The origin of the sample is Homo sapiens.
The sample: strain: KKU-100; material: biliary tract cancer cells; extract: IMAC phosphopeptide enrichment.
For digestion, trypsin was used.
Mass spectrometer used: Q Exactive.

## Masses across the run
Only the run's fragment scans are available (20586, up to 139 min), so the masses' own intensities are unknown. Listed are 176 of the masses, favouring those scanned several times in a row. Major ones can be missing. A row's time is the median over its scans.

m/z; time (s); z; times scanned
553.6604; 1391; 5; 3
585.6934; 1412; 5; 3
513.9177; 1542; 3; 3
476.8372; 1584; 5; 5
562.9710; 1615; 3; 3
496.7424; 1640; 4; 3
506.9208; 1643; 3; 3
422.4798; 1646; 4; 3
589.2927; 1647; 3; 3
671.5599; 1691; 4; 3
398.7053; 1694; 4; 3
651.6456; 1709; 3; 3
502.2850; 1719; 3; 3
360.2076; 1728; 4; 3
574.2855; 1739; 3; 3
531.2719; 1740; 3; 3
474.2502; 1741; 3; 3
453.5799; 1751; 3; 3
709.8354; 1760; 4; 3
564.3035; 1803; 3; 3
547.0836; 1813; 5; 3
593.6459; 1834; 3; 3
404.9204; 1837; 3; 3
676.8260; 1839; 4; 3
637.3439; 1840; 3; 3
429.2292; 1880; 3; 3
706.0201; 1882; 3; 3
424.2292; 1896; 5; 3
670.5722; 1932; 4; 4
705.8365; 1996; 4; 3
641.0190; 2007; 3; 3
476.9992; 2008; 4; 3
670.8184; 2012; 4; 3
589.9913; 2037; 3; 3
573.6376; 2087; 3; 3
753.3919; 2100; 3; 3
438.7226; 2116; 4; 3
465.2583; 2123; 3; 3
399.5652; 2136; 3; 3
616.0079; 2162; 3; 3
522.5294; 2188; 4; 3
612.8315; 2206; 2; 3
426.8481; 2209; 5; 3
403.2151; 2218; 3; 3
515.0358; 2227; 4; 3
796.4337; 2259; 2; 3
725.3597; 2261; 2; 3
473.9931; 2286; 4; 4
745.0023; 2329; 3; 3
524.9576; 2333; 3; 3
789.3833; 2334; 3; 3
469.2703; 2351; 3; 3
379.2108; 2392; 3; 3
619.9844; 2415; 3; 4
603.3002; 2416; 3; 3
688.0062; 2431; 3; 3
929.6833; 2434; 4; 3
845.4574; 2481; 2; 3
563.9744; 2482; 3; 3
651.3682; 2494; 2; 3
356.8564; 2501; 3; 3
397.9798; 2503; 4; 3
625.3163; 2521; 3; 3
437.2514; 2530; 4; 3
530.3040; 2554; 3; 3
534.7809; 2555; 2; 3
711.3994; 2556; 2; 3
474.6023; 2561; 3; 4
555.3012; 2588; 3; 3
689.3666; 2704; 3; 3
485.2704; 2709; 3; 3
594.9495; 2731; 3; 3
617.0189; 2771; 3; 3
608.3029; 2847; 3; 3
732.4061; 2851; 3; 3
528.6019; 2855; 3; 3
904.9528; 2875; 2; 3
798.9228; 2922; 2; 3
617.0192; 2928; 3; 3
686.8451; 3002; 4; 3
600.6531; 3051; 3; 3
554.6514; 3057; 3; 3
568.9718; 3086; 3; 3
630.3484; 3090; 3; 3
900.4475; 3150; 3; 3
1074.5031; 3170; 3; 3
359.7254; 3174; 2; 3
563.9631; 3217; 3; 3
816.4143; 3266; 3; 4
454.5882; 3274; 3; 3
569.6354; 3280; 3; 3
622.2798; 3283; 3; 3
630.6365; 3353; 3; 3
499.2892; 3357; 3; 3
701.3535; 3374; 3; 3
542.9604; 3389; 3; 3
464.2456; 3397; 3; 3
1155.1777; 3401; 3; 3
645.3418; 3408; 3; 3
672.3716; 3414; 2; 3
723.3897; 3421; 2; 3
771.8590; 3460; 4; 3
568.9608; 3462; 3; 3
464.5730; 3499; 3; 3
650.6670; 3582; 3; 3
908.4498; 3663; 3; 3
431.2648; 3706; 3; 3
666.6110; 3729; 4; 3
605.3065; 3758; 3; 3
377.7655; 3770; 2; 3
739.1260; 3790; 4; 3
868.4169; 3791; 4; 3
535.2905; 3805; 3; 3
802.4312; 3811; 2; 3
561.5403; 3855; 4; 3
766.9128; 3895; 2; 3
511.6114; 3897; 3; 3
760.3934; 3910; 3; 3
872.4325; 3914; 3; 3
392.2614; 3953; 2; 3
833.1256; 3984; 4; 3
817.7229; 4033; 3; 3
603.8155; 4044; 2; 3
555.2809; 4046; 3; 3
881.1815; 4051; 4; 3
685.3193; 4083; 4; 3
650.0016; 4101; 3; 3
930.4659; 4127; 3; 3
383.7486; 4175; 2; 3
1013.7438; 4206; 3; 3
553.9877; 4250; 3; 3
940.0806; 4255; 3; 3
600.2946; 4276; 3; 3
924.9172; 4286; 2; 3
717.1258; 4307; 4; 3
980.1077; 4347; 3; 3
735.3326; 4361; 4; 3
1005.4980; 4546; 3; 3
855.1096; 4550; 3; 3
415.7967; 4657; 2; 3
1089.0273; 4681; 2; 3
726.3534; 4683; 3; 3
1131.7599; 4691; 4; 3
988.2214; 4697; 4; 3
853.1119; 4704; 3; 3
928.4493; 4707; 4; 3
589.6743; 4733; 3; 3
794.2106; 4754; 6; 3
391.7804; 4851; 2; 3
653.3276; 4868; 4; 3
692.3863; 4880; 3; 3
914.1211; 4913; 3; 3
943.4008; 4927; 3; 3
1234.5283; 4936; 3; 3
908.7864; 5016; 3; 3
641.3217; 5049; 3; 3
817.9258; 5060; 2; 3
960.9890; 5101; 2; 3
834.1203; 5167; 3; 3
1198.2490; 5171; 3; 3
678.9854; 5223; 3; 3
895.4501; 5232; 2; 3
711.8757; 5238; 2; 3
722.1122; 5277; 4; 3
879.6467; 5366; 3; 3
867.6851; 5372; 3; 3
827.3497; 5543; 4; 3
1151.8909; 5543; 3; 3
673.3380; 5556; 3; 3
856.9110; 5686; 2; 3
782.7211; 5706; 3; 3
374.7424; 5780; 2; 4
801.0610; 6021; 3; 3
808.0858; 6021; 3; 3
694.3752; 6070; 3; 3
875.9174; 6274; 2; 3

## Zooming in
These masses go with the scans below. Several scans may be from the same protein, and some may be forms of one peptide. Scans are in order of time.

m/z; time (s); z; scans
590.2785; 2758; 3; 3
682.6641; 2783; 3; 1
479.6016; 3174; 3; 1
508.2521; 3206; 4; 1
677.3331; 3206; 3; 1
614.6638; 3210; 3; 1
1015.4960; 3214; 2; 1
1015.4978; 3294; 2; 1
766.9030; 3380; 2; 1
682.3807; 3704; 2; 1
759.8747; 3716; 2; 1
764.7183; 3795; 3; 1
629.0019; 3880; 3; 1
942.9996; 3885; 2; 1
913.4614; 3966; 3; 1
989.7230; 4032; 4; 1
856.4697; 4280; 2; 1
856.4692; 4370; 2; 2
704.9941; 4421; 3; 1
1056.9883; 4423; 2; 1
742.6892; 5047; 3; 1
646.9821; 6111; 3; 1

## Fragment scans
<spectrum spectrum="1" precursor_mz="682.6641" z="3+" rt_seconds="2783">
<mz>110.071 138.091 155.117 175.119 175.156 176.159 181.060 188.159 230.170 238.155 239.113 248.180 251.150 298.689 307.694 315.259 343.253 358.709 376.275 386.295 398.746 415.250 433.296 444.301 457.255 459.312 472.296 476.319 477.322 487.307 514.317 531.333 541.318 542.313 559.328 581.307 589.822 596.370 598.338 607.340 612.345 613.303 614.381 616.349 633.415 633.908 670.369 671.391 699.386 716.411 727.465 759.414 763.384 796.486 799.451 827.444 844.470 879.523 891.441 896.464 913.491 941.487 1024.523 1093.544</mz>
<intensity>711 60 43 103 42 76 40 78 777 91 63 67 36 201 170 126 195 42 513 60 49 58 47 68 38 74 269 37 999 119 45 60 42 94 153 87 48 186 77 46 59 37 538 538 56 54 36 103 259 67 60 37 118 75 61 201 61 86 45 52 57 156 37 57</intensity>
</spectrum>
First choice: (+229.16)-LESGM(+15.99)QNM(+15.99)S(+79.97)IHTK(+229.16)
Match confidence: near certain, 99%
Next best: none found
Assignments: 376.28 y1 +K(+229.16) | 477.32 y2 +T | 614.38 y3 +H | 307.69 y3++ | 727.47 y4 +I | 343.25 b1 +(+229.16)-L | 472.30 b2 +E | 559.33 b3 +S | 616.35 b4 +G | 763.38 b5 +M(+15.99) | 891.44 b6 +Q | 459.31 y2-H2O | 596.37 y3-H2O | 298.69 y3-H2O++ | 796.49 y5-H3PO4 | 398.75 y5-H3PO4++ | 541.32 b3-H2O | 598.34 b4-H2O | 699.39 b5-CH4SO | 827.44 b6-CH4SO | 941.49 b7-CH4SO | 315.26 a1 | 444.30 a2 | 531.33 a3 | 239.11 int. HT | 251.15 int. IH | 110.07 H immonium | 230.17 tag ion

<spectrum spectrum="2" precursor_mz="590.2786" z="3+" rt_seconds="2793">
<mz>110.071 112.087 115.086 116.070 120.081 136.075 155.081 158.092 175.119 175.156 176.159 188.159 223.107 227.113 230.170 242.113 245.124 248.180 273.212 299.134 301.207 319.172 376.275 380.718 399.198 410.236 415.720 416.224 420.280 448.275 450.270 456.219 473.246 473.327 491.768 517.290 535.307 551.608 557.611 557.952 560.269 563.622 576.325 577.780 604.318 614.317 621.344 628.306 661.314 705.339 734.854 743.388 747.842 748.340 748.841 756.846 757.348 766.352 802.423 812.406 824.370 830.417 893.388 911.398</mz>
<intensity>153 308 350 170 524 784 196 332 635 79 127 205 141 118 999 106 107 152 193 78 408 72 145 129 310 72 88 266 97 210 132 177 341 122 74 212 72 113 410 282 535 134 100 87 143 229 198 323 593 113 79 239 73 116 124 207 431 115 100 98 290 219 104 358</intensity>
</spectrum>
First choice: (+229.16)-AFSS(+79.97)RSYTSGPGSR
Match confidence: toss-up, 40%
Next best: (+229.16)-AFS(+79.97)SRSYTSGPGSR - long shot, 30%; (+229.16)-AFSSRS(+79.97)YTSGPGSR - long shot, 25%
Assignments (first sequence): 175.12 y1 +R | 319.17 y3 +GS | 416.22 y4 +P | 473.25 y5 +G | 301.21 b1 +(+229.16)-A | 448.28 b2 +F | 535.31 b3 +S | 158.09 y1-NH3 | 245.12 y2-NH3 | 399.20 y4-NH3 | 380.72 b5-H3PO4++ | 273.21 a1 | 420.28 a2 | 155.08 int. GP | 242.11 int. SGP | 299.13 int. SGPG | 112.09 R-NH3 immonium | 120.08 F immonium | 136.08 Y immonium | 230.17 tag ion

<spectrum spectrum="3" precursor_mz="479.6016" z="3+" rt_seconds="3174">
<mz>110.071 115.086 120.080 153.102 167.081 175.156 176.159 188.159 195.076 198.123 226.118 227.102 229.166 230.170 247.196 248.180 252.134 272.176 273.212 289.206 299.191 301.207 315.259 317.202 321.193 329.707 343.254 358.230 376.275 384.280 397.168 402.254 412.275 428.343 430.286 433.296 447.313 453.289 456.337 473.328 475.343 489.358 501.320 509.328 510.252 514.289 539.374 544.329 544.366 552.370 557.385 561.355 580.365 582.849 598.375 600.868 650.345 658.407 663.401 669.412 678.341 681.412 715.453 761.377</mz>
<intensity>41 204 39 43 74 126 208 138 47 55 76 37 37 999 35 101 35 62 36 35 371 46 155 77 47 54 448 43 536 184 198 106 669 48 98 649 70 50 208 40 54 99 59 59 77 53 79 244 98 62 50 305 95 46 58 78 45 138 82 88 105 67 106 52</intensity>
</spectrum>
First choice: (+229.16)-S(+79.97)LPATPQGK(+229.16)
Match confidence: near certain, 99%
Next best: none found
Assignments: 376.28 y1 +K(+229.16) | 433.30 y2 +G | 561.36 y3 +Q | 658.41 y4 +P | 329.71 y4++ | 397.17 b1 +(+229.16)-S(+79.97) | 510.25 b2 +L | 678.34 b4 +PA | 544.33 y3-NH3 | 321.19 y4-NH3++ | 412.28 b2-H3PO4 | 509.33 b3-H3PO4 | 580.37 b4-H3PO4 | 681.41 b5-H3PO4 | 761.38 b5-H2O | 650.35 a4 | 230.17 tag ion

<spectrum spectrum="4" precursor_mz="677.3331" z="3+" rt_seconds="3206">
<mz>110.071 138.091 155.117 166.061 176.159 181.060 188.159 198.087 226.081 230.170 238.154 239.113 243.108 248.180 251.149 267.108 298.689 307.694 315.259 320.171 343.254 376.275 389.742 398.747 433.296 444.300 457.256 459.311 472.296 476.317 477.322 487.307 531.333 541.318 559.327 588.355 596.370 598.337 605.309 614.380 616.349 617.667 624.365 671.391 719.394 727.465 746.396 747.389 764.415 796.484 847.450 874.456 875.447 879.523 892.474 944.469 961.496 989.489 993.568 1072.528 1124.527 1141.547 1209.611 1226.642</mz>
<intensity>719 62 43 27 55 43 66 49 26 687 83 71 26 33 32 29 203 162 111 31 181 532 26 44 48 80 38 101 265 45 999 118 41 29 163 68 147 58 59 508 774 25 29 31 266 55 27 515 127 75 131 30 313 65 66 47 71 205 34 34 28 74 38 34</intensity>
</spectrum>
Relative to scan 1, this peptide measures about 15.99 Da lighter. Shared peaks include that scan's b2, b3, b4, y1, y2, y3, y3++ and y4. Moved by the same mass: scan 1's b5 to 747.39, b6 to 875.45.
First choice: (+229.16)-LESGMQNM(+15.99)S(+79.97)IHTK(+229.16)
Match confidence: near certain, 99%
Next best: none found
Assignments: 376.28 y1 +K(+229.16) | 477.32 y2 +T | 614.38 y3 +H | 307.69 y3++ | 727.47 y4 +I | 343.25 b1 +(+229.16)-L | 472.30 b2 +E | 559.33 b3 +S | 616.35 b4 +G | 747.39 b5 +M | 875.45 b6 +Q | 989.49 b7 +N | 459.31 y2-H2O | 596.37 y3-H2O | 298.69 y3-H2O++ | 796.48 y5-H3PO4 | 398.75 y5-H3PO4++ | 541.32 b3-H2O | 598.34 b4-H2O | 1072.53 b8-CH4SO | 315.26 a1 | 444.30 a2 | 531.33 a3 | 588.36 a4 | 719.39 a5 | 847.45 a6 | 961.50 a7 | 239.11 int. HT | 243.11 int. QN | 251.15 int. IH | 110.07 H immonium | 230.17 tag ion

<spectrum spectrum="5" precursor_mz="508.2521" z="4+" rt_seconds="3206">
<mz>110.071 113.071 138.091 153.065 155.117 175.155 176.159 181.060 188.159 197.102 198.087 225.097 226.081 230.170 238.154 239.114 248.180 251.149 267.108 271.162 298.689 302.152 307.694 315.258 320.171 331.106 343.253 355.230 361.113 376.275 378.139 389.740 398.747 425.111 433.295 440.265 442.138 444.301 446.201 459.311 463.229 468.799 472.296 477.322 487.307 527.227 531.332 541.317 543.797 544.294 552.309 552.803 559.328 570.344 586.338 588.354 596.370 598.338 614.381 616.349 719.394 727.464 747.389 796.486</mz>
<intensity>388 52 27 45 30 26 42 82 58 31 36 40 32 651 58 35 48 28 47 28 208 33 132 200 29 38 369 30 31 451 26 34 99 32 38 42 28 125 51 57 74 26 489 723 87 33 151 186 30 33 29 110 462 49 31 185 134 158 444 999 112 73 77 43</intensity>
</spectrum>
The same neutral mass as scan 4, in a different charge state and at about the same time. The peaks in common include that scan's b3, b4, b5, y1, y2, y3, y3++ and y4.
First choice: (+229.16)-LESGMQNM(+15.99)S(+79.97)IHTK(+229.16)
Match confidence: near certain, 98%
Next best: none found
Assignments: 376.28 y1 +K(+229.16) | 477.32 y2 +T | 614.38 y3 +H | 307.69 y3++ | 727.46 y4 +I | 343.25 b1 +(+229.16)-L | 472.30 b2 +E | 559.33 b3 +S | 616.35 b4 +G | 747.39 b5 +M | 459.31 y2-H2O | 596.37 y3-H2O | 298.69 y3-H2O++ | 355.23 y4-H2O++ | 796.49 y5-H3PO4 | 398.75 y5-H3PO4++ | 541.32 b3-H2O | 598.34 b4-H2O | 315.26 a1 | 444.30 a2 | 531.33 a3 | 588.35 a4 | 719.39 a5 | 239.11 int. HT | 251.15 int. IH | 110.07 H immonium | 230.17 tag ion

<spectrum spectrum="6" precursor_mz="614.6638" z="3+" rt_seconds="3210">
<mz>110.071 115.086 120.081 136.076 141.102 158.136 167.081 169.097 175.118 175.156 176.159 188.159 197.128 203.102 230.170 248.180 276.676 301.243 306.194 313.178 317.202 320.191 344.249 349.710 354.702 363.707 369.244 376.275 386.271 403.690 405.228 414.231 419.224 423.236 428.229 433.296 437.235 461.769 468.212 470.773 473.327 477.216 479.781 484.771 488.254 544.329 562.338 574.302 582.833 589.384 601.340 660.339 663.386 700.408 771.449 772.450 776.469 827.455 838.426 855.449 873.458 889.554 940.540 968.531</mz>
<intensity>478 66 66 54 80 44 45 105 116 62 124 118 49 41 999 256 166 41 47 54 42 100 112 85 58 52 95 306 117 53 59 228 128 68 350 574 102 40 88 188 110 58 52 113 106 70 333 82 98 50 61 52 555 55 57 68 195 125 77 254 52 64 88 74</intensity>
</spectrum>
First choice: (+229.16)-RPS(+79.97)SSEIITEGK(+229.16)
Match confidence: very likely, 95%
Next best: none found
Assignments: 376.28 y1 +K(+229.16) | 433.30 y2 +G | 562.34 y3 +E | 663.39 y4 +T | 776.47 y5 +I | 889.55 y6 +I | 386.27 b1 +(+229.16)-R | 477.22 b6++ | 544.33 y3-H2O | 276.68 b3-H3PO4++ | 320.19 b4-H3PO4++ | 363.71 b5-H3PO4++ | 403.69 b5-H2O++ | 855.45 b6-H3PO4 | 428.23 b6-H3PO4++ | 468.21 b6-H2O++ | 968.53 b7-H3PO4 | 484.77 b7-H3PO4++ | 230.17 tag ion

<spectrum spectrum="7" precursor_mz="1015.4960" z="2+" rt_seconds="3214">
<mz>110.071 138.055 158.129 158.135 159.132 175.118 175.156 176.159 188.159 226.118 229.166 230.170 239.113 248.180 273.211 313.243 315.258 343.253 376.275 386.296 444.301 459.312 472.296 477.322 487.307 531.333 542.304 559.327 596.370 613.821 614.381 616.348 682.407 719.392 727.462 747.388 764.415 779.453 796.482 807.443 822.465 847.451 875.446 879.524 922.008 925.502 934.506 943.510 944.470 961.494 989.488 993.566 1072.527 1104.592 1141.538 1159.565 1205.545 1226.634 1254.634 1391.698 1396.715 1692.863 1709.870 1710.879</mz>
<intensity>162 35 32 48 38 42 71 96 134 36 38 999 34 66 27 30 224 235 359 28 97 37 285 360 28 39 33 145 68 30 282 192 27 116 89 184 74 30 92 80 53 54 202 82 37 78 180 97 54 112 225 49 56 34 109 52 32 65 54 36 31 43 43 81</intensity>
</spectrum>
Same neutral mass as scan 4, in a different charge state and at about the same time. Recurring here: scan 4's b4, b5, b6, b7, y1, y2, y3 and y4.
First choice: (+229.16)-LESGMQNM(+15.99)S(+79.97)IHTK(+229.16)
Match confidence: near certain, 99%
Next best: none found
Assignments: 376.28 y1 +K(+229.16) | 477.32 y2 +T | 614.38 y3 +H | 727.46 y4 +I | 343.25 b1 +(+229.16)-L | 472.30 b2 +E | 559.33 b3 +S | 616.35 b4 +G | 747.39 b5 +M | 875.45 b6 +Q | 989.49 b7 +N | 459.31 y2-H2O | 596.37 y3-H2O | 796.48 y5-H3PO4 | 1072.53 b8-CH4SO | 1205.55 b9-H3PO4 | 315.26 a1 | 444.30 a2 | 531.33 a3 | 719.39 a5 | 847.45 a6 | 961.49 a7 | 239.11 int. HT | 110.07 H immonium | 230.17 tag ion

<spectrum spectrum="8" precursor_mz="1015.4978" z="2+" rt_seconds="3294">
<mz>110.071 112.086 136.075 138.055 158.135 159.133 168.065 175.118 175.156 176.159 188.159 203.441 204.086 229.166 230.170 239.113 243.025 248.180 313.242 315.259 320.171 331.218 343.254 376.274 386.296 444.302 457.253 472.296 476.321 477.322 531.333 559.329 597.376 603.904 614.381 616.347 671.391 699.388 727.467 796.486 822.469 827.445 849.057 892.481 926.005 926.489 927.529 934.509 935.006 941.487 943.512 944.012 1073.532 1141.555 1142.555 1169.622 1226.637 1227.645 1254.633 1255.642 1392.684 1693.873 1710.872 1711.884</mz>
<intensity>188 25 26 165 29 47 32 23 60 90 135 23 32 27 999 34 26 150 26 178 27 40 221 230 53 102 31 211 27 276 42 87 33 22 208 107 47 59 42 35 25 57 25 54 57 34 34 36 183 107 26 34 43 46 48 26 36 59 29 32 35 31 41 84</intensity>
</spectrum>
The same neutral mass as scan 5, in a different charge state. A modification may sit on another residue here, which would move the fragments between the two sites. Recurring here: scan 5's b1, b2, b3, b4, y1, y2, y3 and y4.
First choice: (+229.16)-LESGM(+15.99)QNMS(+79.97)IHTK(+229.16)
Match confidence: very likely, 95%
Next best: none found
Assignments: 376.27 y1 +K(+229.16) | 477.32 y2 +T | 614.38 y3 +H | 727.47 y4 +I | 343.25 b1 +(+229.16)-L | 472.30 b2 +E | 559.33 b3 +S | 616.35 b4 +G | 796.49 y5-H3PO4 | 927.53 y6-H3PO4 | 1169.62 y8-H3PO4 | 699.39 b5-CH4SO | 827.45 b6-CH4SO | 941.49 b7-CH4SO | 315.26 a1 | 444.30 a2 | 531.33 a3 | 110.07 H immonium | 230.17 tag ion

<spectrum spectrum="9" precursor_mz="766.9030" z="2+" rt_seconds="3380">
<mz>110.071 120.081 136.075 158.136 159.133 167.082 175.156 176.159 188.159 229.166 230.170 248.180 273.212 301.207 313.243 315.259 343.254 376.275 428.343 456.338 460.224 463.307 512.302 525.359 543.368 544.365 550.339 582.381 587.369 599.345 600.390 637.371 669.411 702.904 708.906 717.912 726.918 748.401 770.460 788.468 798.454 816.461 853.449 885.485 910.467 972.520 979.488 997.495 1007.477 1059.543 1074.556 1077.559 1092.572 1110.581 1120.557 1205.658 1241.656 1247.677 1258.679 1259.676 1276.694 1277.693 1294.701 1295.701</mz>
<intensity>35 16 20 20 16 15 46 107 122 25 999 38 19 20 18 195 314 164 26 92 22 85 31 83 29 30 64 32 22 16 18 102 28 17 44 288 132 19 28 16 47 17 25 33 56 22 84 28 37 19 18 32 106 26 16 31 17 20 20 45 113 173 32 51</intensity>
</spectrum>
First choice: (+229.16)-LLS(+79.97)GSESSSK(+229.16)
Match confidence: likely, 80%
Next best: (+229.16)-LLSGS(+79.97)ESSSK(+229.16) - long shot, 15%
Assignments (first sequence): 376.28 y1 +K(+229.16) | 463.31 y2 +S | 550.34 y3 +S | 637.37 y4 +S | 853.45 y6 +SE | 910.47 y7 +G | 343.25 b1 +(+229.16)-L | 456.34 b2 +L | 748.40 y5-H2O | 979.49 y8-H3PO4 | 1092.57 y9-H3PO4 | 525.36 b3-H3PO4 | 582.38 b4-H3PO4 | 669.41 b5-H3PO4 | 798.45 b6-H3PO4 | 885.49 b7-H3PO4 | 972.52 b8-H3PO4 | 1059.54 b9-H3PO4 | 315.26 a1 | 428.34 a2 | 717.91 precursor-H3PO4++ | 230.17 tag ion

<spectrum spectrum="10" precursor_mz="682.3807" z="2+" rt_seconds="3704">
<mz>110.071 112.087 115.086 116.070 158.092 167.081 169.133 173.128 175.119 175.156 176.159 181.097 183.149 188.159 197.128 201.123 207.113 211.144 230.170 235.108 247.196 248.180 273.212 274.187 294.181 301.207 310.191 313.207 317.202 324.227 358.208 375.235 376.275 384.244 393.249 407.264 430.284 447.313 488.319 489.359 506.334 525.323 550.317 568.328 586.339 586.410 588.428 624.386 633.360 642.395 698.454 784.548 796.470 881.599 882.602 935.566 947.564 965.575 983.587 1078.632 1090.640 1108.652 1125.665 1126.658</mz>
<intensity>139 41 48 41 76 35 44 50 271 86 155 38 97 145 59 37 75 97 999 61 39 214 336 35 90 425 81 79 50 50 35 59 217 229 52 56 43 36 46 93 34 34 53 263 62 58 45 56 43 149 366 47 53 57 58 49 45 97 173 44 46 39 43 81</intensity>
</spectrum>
First choice: (+229.16)-APST(+79.97)PLLTVR
Match confidence: very likely, 85%
Next best: (+229.16)-APS(+79.97)TPLLTVR - long shot, 10%
Assignments (first sequence): 175.12 y1 +R | 274.19 y2 +V | 375.24 y3 +T | 488.32 y4 +L | 698.45 y6 +PL | 301.21 b1 +(+229.16)-A | 158.09 y1-NH3 | 358.21 y3-NH3 | 965.58 y9-H3PO4 | 568.33 b4-H3PO4 | 273.21 a1 | 324.23 int. PLL | 112.09 R-NH3 immonium | 230.17 tag ion

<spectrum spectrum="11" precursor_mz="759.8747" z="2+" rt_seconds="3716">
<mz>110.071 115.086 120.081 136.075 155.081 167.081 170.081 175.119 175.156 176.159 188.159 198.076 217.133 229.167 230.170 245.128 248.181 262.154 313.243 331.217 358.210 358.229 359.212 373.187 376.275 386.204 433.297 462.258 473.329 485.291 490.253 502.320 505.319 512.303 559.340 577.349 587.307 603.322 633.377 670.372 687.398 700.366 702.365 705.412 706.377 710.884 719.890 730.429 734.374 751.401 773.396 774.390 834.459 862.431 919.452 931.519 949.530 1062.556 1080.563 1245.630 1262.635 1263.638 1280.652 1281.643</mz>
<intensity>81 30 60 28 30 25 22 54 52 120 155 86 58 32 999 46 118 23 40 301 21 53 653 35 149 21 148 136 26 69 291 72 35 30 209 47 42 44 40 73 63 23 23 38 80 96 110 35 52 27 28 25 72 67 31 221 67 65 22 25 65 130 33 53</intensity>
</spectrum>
First choice: (+229.16)-EMPFQGS(+79.97)GK(+229.16)
Match confidence: near certain, 99%
Next best: none found
Assignments: 376.28 y1 +K(+229.16) | 433.30 y2 +G | 359.21 b1 +(+229.16)-E | 490.25 b2 +M | 587.31 b3 +P | 734.37 b4 +F | 862.43 b5 +Q | 919.45 b6 +G | 502.32 y3-H3PO4 | 559.34 y4-H3PO4 | 687.40 y5-H3PO4 | 834.46 y6-H3PO4 | 931.52 y7-H3PO4 | 1062.56 y8-H3PO4 | 331.22 a1 | 462.26 a2 | 706.38 a4 | 710.88 precursor-H3PO4++ | 217.13 int. PF-CO | 245.13 int. PF | 373.19 int. PFQ | 120.08 F immonium | 230.17 tag ion

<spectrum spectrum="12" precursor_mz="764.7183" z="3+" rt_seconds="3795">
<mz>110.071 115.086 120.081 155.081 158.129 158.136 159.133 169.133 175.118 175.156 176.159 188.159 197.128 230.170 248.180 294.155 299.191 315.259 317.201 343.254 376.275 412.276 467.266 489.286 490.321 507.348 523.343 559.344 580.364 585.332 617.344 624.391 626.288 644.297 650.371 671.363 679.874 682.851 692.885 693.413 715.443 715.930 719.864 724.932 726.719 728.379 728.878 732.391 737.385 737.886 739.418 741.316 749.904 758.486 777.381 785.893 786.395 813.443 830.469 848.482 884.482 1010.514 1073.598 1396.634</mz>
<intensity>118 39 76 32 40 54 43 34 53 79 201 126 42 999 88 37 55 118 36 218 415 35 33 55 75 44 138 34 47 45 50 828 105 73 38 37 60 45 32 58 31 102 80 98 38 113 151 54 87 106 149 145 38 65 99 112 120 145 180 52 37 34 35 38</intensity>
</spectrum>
First choice: (+229.16)-LFSRDAPGREDNT(+79.97)FK(+229.16) picked at isotope +1
Match confidence: toss-up, 45%
Next best: (+229.16)-LFS(+79.97)RDAPGREDNTFK(+229.16) picked at isotope +1 - long shot, 30%; (+229.16)-LFSRDAPGREDN(+0.98)T(+79.97)FK(+229.16) - long shot, 20%
Assignments (first sequence): 376.28 y1 +K(+229.16) | 523.34 y2 +F | 343.25 b1 +(+229.16)-L | 490.32 b2 +F | 848.48 b5 +SRD | 1073.60 b8 +APG | 679.87 b10++ +RE | 737.39 b11++ +D | 559.34 b3-H2O | 715.44 b4-H2O | 830.47 b5-H2O | 671.36 b10-NH3++ | 728.38 b11-H2O++ | 728.88 b11-NH3++ | 785.89 b12-NH3++ | 315.26 a1 | 120.08 F immonium | 230.17 tag ion | 737.89 b11++ M+1 | 786.40 b12-NH3++ M+1

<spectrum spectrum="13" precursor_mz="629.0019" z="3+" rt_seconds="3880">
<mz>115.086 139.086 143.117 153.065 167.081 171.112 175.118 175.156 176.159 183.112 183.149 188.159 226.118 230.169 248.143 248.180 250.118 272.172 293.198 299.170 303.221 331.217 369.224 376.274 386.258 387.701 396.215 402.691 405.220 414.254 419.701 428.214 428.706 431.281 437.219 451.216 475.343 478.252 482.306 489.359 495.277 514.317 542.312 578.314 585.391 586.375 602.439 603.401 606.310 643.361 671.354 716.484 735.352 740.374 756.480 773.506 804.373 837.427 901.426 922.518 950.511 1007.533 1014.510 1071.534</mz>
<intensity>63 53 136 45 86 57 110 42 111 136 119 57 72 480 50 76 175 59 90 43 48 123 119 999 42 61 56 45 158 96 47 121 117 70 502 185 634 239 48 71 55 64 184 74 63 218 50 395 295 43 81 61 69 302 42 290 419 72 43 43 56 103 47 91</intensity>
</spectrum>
First choice: (+229.16)-TM(+15.99)QES(+79.97)PLGLQVK(+229.16)
Match confidence: near certain, 99%
Next best: none found
Assignments: 376.27 y1 +K(+229.16) | 475.34 y2 +V | 603.40 y3 +Q | 716.48 y4 +L | 773.51 y5 +G | 331.22 b1 +(+229.16)-T | 478.25 b2 +M(+15.99) | 606.31 b3 +Q | 735.35 b4 +E | 585.39 y3-H2O | 586.38 y3-NH3 | 756.48 y5-NH3 | 414.25 b2-CH4SO | 542.31 b3-CH4SO | 671.35 b4-CH4SO | 804.37 b5-H3PO4 | 901.43 b6-H3PO4 | 1014.51 b7-H3PO4 | 1071.53 b8-H3PO4 | 303.22 a1 | 578.31 a3 | 143.12 int. LG-CO | 171.11 int. LG | 299.17 int. GLQ | 230.17 tag ion

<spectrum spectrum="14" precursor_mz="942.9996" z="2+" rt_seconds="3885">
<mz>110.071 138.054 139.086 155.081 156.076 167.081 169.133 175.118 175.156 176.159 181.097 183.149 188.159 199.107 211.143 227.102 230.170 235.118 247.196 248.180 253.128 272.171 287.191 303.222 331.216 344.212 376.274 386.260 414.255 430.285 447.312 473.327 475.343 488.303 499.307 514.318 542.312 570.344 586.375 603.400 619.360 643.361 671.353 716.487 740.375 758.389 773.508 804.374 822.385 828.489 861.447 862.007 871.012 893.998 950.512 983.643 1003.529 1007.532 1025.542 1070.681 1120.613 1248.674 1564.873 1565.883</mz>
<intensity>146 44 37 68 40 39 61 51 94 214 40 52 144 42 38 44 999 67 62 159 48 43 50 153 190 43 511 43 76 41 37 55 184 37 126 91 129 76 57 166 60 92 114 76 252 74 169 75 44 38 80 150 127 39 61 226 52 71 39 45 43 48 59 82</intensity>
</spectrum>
The same neutral mass as scan 13, at another charge and at about the same time. Shared peaks include scan 13's b1, y1, y2, y3, y4 and y5.
First choice: (+229.16)-TM(+15.99)QES(+79.97)PLGLQVK(+229.16)
Match confidence: near certain, 98%
Next best: none found
Assignments: 376.27 y1 +K(+229.16) | 475.34 y2 +V | 603.40 y3 +Q | 716.49 y4 +L | 773.51 y5 +G | 983.64 y7 +PL | 331.22 b1 +(+229.16)-T | 586.38 y3-NH3 | 414.26 b2-CH4SO | 542.31 b3-CH4SO | 671.35 b4-CH4SO | 804.37 b5-H3PO4 | 303.22 a1 | 230.17 tag ion

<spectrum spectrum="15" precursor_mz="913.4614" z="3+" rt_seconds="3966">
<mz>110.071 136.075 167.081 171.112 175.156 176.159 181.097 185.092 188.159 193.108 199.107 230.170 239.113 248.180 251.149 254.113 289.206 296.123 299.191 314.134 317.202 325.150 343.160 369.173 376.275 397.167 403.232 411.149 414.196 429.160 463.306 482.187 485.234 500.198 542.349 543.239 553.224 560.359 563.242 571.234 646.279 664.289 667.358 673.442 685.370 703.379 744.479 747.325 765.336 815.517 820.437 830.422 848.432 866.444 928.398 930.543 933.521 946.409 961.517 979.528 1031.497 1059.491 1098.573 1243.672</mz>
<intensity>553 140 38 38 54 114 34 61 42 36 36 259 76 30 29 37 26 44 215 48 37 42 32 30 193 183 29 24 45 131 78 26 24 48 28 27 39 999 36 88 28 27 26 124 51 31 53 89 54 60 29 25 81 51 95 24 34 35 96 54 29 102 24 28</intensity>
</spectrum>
First choice: (+229.16)-S(+79.97)PSTTYLHTPTPSEDAAIPSK(+229.16)
Match confidence: near certain, 98%
Next best: none found
Assignments: 376.28 y1 +K(+229.16) | 463.31 y2 +S | 560.36 y3 +P | 673.44 y4 +I | 744.48 y5 +A | 815.52 y6 +A | 930.54 y7 +D | 1243.67 y10 +PSE | 397.17 b1 +(+229.16)-S(+79.97) | 946.41 b6 | 1059.49 b7 +L | 542.35 y3-H2O | 563.24 b3-H2O | 664.29 b4-H2O | 685.37 b5-H3PO4 | 765.34 b5-H2O | 848.43 b6-H3PO4 | 928.40 b6-H2O | 961.52 b7-H3PO4 | 1098.57 b8-H3PO4 | 369.17 a1 | 1031.50 a7 | 167.08 int. PS-H2O | 171.11 int. TP-CO | 181.10 int. TP-H2O | 185.09 int. PS | 199.11 int. TP | 239.11 int. HT | 251.15 int. LH | 296.12 int. PSE-H2O | 314.13 int. PSE | 429.16 int. PSED | 500.20 int. PSEDA | 571.23 int. PSEDAA | 110.07 H immonium | 136.08 Y immonium | 230.17 tag ion

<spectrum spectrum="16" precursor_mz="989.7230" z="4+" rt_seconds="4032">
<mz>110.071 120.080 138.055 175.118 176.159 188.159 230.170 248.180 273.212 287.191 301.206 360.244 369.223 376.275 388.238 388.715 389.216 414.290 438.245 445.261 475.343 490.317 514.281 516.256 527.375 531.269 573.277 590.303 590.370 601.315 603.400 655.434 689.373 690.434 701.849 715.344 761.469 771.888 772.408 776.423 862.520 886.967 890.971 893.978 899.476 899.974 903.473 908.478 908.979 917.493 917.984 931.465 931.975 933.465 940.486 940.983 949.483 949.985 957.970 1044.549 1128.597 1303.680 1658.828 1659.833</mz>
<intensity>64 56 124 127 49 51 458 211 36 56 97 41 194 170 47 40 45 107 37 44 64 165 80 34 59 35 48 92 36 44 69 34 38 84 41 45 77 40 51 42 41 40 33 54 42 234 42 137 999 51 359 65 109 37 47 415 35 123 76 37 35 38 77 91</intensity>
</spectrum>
First choice: unknown

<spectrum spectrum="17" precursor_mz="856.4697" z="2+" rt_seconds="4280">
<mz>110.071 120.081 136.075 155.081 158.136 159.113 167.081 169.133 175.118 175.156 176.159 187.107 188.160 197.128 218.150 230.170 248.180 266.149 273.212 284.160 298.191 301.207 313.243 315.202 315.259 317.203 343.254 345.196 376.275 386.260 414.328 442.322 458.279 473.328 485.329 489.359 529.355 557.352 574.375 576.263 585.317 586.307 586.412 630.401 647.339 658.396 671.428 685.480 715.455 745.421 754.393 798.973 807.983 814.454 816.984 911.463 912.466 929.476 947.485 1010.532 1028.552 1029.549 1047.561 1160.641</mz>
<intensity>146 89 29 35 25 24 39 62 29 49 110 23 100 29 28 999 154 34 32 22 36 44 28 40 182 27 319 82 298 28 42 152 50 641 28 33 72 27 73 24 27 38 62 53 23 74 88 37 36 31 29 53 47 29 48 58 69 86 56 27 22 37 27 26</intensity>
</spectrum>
First choice: (+229.16)-LVSESS(+79.97)DVLPK(+229.16)
Match confidence: very likely, 90%
Next best: (+229.16)-LVSES(+79.97)SDVLPK(+229.16) - long shot, 10%
Assignments (first sequence): 376.28 y1 +K(+229.16) | 473.33 y2 +P | 586.41 y3 +L | 685.48 y4 +V | 343.25 b1 +(+229.16)-L | 442.32 b2 +V | 529.36 b3 +S | 658.40 b4 +E | 814.45 b6-H3PO4 | 929.48 b7-H3PO4 | 1028.55 b8-H3PO4 | 315.26 a1 | 414.33 a2 | 630.40 a4 | 230.17 tag ion

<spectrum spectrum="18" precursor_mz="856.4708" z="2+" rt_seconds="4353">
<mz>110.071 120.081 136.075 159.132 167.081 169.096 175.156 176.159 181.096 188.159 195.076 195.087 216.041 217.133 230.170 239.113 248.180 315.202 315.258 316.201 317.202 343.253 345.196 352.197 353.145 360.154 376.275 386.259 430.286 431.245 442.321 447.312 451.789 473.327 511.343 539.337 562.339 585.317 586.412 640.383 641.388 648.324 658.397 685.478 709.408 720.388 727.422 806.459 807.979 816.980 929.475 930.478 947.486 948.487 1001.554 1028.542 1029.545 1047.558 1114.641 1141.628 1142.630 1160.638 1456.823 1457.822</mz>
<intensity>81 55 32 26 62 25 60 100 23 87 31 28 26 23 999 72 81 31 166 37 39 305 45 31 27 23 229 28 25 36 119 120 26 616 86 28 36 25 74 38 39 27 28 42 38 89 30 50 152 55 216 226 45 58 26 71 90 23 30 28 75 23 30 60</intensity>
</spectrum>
First choice: (+229.16)-LVSES(+79.97)SDVLPK(+229.16)
Match confidence: toss-up, 45%
Next best: (+229.16)-LVSESS(+79.97)DVLPK(+229.16) - long shot, 25%; (+229.16)-LVS(+79.97)ESSDVLPK(+229.16) - long shot, 25%
Assignments (first sequence): 376.28 y1 +K(+229.16) | 473.33 y2 +P | 586.41 y3 +L | 685.48 y4 +V | 343.25 b1 +(+229.16)-L | 442.32 b2 +V | 658.40 b4 +SE | 511.34 b3-H2O | 640.38 b4-H2O | 727.42 b5-H3PO4 | 929.48 b7-H3PO4 | 1028.54 b8-H3PO4 | 1141.63 b9-H3PO4 | 315.26 a1 | 230.17 tag ion | 930.48 b7-H3PO4 M+1 | 1029.55 b8-H3PO4 M+1

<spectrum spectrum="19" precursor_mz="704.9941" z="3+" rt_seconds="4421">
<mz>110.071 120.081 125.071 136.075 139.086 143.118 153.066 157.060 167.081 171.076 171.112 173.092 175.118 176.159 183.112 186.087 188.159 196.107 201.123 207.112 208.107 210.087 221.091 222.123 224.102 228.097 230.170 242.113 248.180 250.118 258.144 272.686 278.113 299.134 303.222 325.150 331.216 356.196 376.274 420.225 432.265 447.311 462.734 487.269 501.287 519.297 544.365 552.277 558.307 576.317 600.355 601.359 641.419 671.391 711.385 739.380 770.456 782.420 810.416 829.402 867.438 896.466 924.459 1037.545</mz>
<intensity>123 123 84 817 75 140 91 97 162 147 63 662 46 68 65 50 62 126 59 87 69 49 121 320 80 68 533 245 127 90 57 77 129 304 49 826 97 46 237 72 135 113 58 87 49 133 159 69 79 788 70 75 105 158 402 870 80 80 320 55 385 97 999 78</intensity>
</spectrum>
First choice: (+229.16)-TTSGYAGGLSSAYGGLTS(+79.97)PG
Match confidence: toss-up, 60%
Next best: (+229.16)-TTSGYAGGLS(+79.97)SAYGGLTSPG - long shot, 20%; (+229.16)-TTSGYAGGLSS(+79.97)AYGGLTSPG - long shot, 15%
Assignments (first sequence): 173.09 y2 +PG | 331.22 b1 +(+229.16)-T | 432.27 b2 +T | 519.30 b3 +S | 576.32 b4 +G | 739.38 b5 +Y | 810.42 b6 +A | 867.44 b7 +G | 924.46 b8 +G | 1037.55 b9 +L | 242.11 y3-H3PO4 | 501.29 b3-H2O | 558.31 b4-H2O | 303.22 a1 | 711.39 a5 | 782.42 a6 | 896.47 a8 | 143.12 int. GL-CO | 171.11 int. GL | 183.11 int. LS-H2O | 186.09 int. AGG | 201.12 int. LS | 221.09 int. GY | 258.14 int. GLS | 278.11 int. YGG | 136.08 Y immonium | 230.17 tag ion

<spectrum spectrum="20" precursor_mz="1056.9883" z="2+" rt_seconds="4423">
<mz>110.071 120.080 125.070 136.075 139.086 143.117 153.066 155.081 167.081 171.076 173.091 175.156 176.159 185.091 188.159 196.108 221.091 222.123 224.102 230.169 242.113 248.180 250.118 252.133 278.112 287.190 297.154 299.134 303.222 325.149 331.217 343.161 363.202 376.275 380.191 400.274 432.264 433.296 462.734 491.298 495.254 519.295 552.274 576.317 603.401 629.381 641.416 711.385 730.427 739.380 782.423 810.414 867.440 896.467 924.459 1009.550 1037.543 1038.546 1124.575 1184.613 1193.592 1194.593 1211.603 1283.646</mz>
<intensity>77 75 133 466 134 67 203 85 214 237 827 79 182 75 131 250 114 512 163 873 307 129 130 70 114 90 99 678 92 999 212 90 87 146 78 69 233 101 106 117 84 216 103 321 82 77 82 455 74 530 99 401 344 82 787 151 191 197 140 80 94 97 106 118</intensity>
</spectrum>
First choice: (+229.16)-TTSGYAGGLSSAYGGLTS(+79.97)PG
Match confidence: very likely, 90%
Next best: none found
Assignments: 173.09 y2 +PG | 331.22 b1 +(+229.16)-T | 432.26 b2 +T | 519.30 b3 +S | 576.32 b4 +G | 739.38 b5 +Y | 810.41 b6 +A | 867.44 b7 +G | 924.46 b8 +G | 1037.54 b9 +L | 1124.58 b10 +S | 1211.60 b11 +S | 155.08 y2-H2O | 242.11 y3-H3PO4 | 343.16 y4-H3PO4 | 1193.59 b11-H2O | 303.22 a1 | 491.30 a3 | 711.39 a5 | 782.42 a6 | 896.47 a8 | 1009.55 a9 | 278.11 int. YGG | 136.08 Y immonium | 230.17 tag ion | 1038.55 b9 M+1 | 1194.59 b11-H2O M+1

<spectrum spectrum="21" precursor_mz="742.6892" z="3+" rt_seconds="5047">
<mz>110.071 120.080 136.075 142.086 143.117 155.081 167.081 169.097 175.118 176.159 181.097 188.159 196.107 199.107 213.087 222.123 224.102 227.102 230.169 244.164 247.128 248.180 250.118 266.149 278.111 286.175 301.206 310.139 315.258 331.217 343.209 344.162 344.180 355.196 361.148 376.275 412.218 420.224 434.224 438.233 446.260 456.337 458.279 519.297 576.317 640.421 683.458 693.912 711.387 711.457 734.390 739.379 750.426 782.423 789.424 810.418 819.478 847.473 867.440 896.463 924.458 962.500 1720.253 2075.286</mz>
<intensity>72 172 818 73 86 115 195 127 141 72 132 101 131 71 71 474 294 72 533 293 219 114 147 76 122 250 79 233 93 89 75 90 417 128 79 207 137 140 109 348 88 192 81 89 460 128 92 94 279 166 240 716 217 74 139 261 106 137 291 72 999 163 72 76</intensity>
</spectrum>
Relative to scan 20, the neutral mass is about 113.08 Da heavier. Recurring here: scan 20's b1, b3, b4, b5, b6, b7 and b8. Moved by the same mass: scan 20's y2 to 286.18 (y3 here).
First choice: (+229.16)-TTSGYAGGLSSAYGGLTS(+79.97)PGL
Match confidence: likely, 70%
Next best: (+229.16)-TTSGYAGGLS(+79.97)SAYGGLTSPGL - long shot, 10%; (+229.16)-TTSGYAGGLSS(+79.97)AYGGLTSPGL - long shot, 5%; other - long shot, 15%
Assignments (first sequence): 286.18 y3 +PGL | 331.22 b1 +(+229.16)-T | 519.30 b3 +TS | 576.32 b4 +G | 739.38 b5 +Y | 810.42 b6 +A | 867.44 b7 +G | 924.46 b8 +G | 355.20 y4-H3PO4 | 711.39 a5 | 782.42 a6 | 896.46 a8 | 278.11 int. YGG | 136.08 Y immonium | 230.17 tag ion

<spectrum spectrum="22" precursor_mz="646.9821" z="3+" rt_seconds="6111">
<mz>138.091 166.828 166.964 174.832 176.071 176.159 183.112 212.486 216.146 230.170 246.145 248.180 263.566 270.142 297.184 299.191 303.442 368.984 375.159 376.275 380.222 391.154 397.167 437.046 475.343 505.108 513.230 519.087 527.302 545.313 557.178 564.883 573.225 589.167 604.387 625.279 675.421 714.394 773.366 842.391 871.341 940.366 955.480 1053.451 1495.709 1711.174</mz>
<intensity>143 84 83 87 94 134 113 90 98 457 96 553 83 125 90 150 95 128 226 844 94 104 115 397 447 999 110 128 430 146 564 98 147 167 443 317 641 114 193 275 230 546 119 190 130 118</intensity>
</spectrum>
First choice: (+229.16)-S(+79.97)LDMDS(+79.97)IIAEVK(+229.16)
Match confidence: near certain, 99%
Next best: none found
Assignments: 376.28 y1 +K(+229.16) | 475.34 y2 +V | 604.39 y3 +E | 675.42 y4 +A | 397.17 b1 +(+229.16)-S(+79.97) | 625.28 b3 +LD | 871.34 b5 +MD | 527.30 b3-H3PO4 | 773.37 b5-H3PO4 | 940.37 b6-H3PO4 | 1053.45 b7-H3PO4 | 230.17 tag ion

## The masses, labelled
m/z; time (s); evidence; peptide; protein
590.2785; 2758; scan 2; (+229.16)-AFSS(+79.97)RSYTSGPGSR (site uncertain); KRT8 (or a close relative)
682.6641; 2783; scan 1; (+229.16)-LESGM(+15.99)QNM(+15.99)S(+79.97)IHTK(+229.16); KRT8 (or a close relative)
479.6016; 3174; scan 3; (+229.16)-S(+79.97)LPATPQGK(+229.16); CHAF1A
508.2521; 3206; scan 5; (+229.16)-LESGMQNM(+15.99)S(+79.97)IHTK(+229.16); KRT8 (or a close relative)
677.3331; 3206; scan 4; (+229.16)-LESGMQNM(+15.99)S(+79.97)IHTK(+229.16); KRT8 (or a close relative)
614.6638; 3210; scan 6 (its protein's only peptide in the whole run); (+229.16)-RPS(+79.97)SSEIITEGK(+229.16); SENP7 (rests on one peptide)
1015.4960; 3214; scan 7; (+229.16)-LESGMQNM(+15.99)S(+79.97)IHTK(+229.16); KRT8 (or a close relative)
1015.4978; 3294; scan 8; (+229.16)-LESGM(+15.99)QNMS(+79.97)IHTK(+229.16); KRT8 (or a close relative)
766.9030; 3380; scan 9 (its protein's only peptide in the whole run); (+229.16)-LLS(+79.97)GSESSSK(+229.16) (site uncertain); FAM133B (rests on one peptide)
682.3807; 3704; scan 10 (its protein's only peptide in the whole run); (+229.16)-APST(+79.97)PLLTVR (site uncertain); EIF2A (rests on one peptide)
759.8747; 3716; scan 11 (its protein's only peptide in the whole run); (+229.16)-EMPFQGS(+79.97)GK(+229.16); IL4R (rests on one peptide)
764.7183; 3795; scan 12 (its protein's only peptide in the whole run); (+229.16)-LFSRDAPGREDNT(+79.97)FK(+229.16) picked at isotope +1 (modification uncertain); MBP (rests on one peptide)
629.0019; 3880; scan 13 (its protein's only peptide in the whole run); (+229.16)-TM(+15.99)QES(+79.97)PLGLQVK(+229.16); MZF1 (rests on one peptide)
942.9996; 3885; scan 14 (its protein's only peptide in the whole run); (+229.16)-TM(+15.99)QES(+79.97)PLGLQVK(+229.16); MZF1 (rests on one peptide)
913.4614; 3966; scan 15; (+229.16)-S(+79.97)PSTTYLHTPTPSEDAAIPSK(+229.16); CHAF1A
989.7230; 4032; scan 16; not assigned; -
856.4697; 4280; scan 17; (+229.16)-LVSESS(+79.97)DVLPK(+229.16) (site uncertain); KRT8 (or a close relative)
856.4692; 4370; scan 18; (+229.16)-LVSES(+79.97)SDVLPK(+229.16) (site uncertain); KRT8 (or a close relative)
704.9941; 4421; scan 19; (+229.16)-TTSGYAGGLSSAYGGLTS(+79.97)PG (site uncertain); KRT8 (or a close relative)
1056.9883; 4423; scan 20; (+229.16)-TTSGYAGGLSSAYGGLTS(+79.97)PG; KRT8 (or a close relative)
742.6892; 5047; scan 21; (+229.16)-TTSGYAGGLSSAYGGLTS(+79.97)PGL (site uncertain); KRT8 (or a close relative)
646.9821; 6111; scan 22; (+229.16)-S(+79.97)LDMDS(+79.97)IIAEVK(+229.16); KRT8 (or a close relative)

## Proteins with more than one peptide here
- Scans 1, 2, 4, 5, 7, 8, 17, 18, 19, 20, 21 and 22: 6 peptides of Keratin, type II cytoskeletal 8 (KRT8, P05787). These scans cover residues 19-32, 253-264, 402-435 and 473-483 of its 483 residues.
- Scans 3 and 15: 2 peptides of Chromatin assembly factor 1 subunit A (CHAF1A, Q13111). These scans cover residues 255-263 and 775-795 of its 956 residues.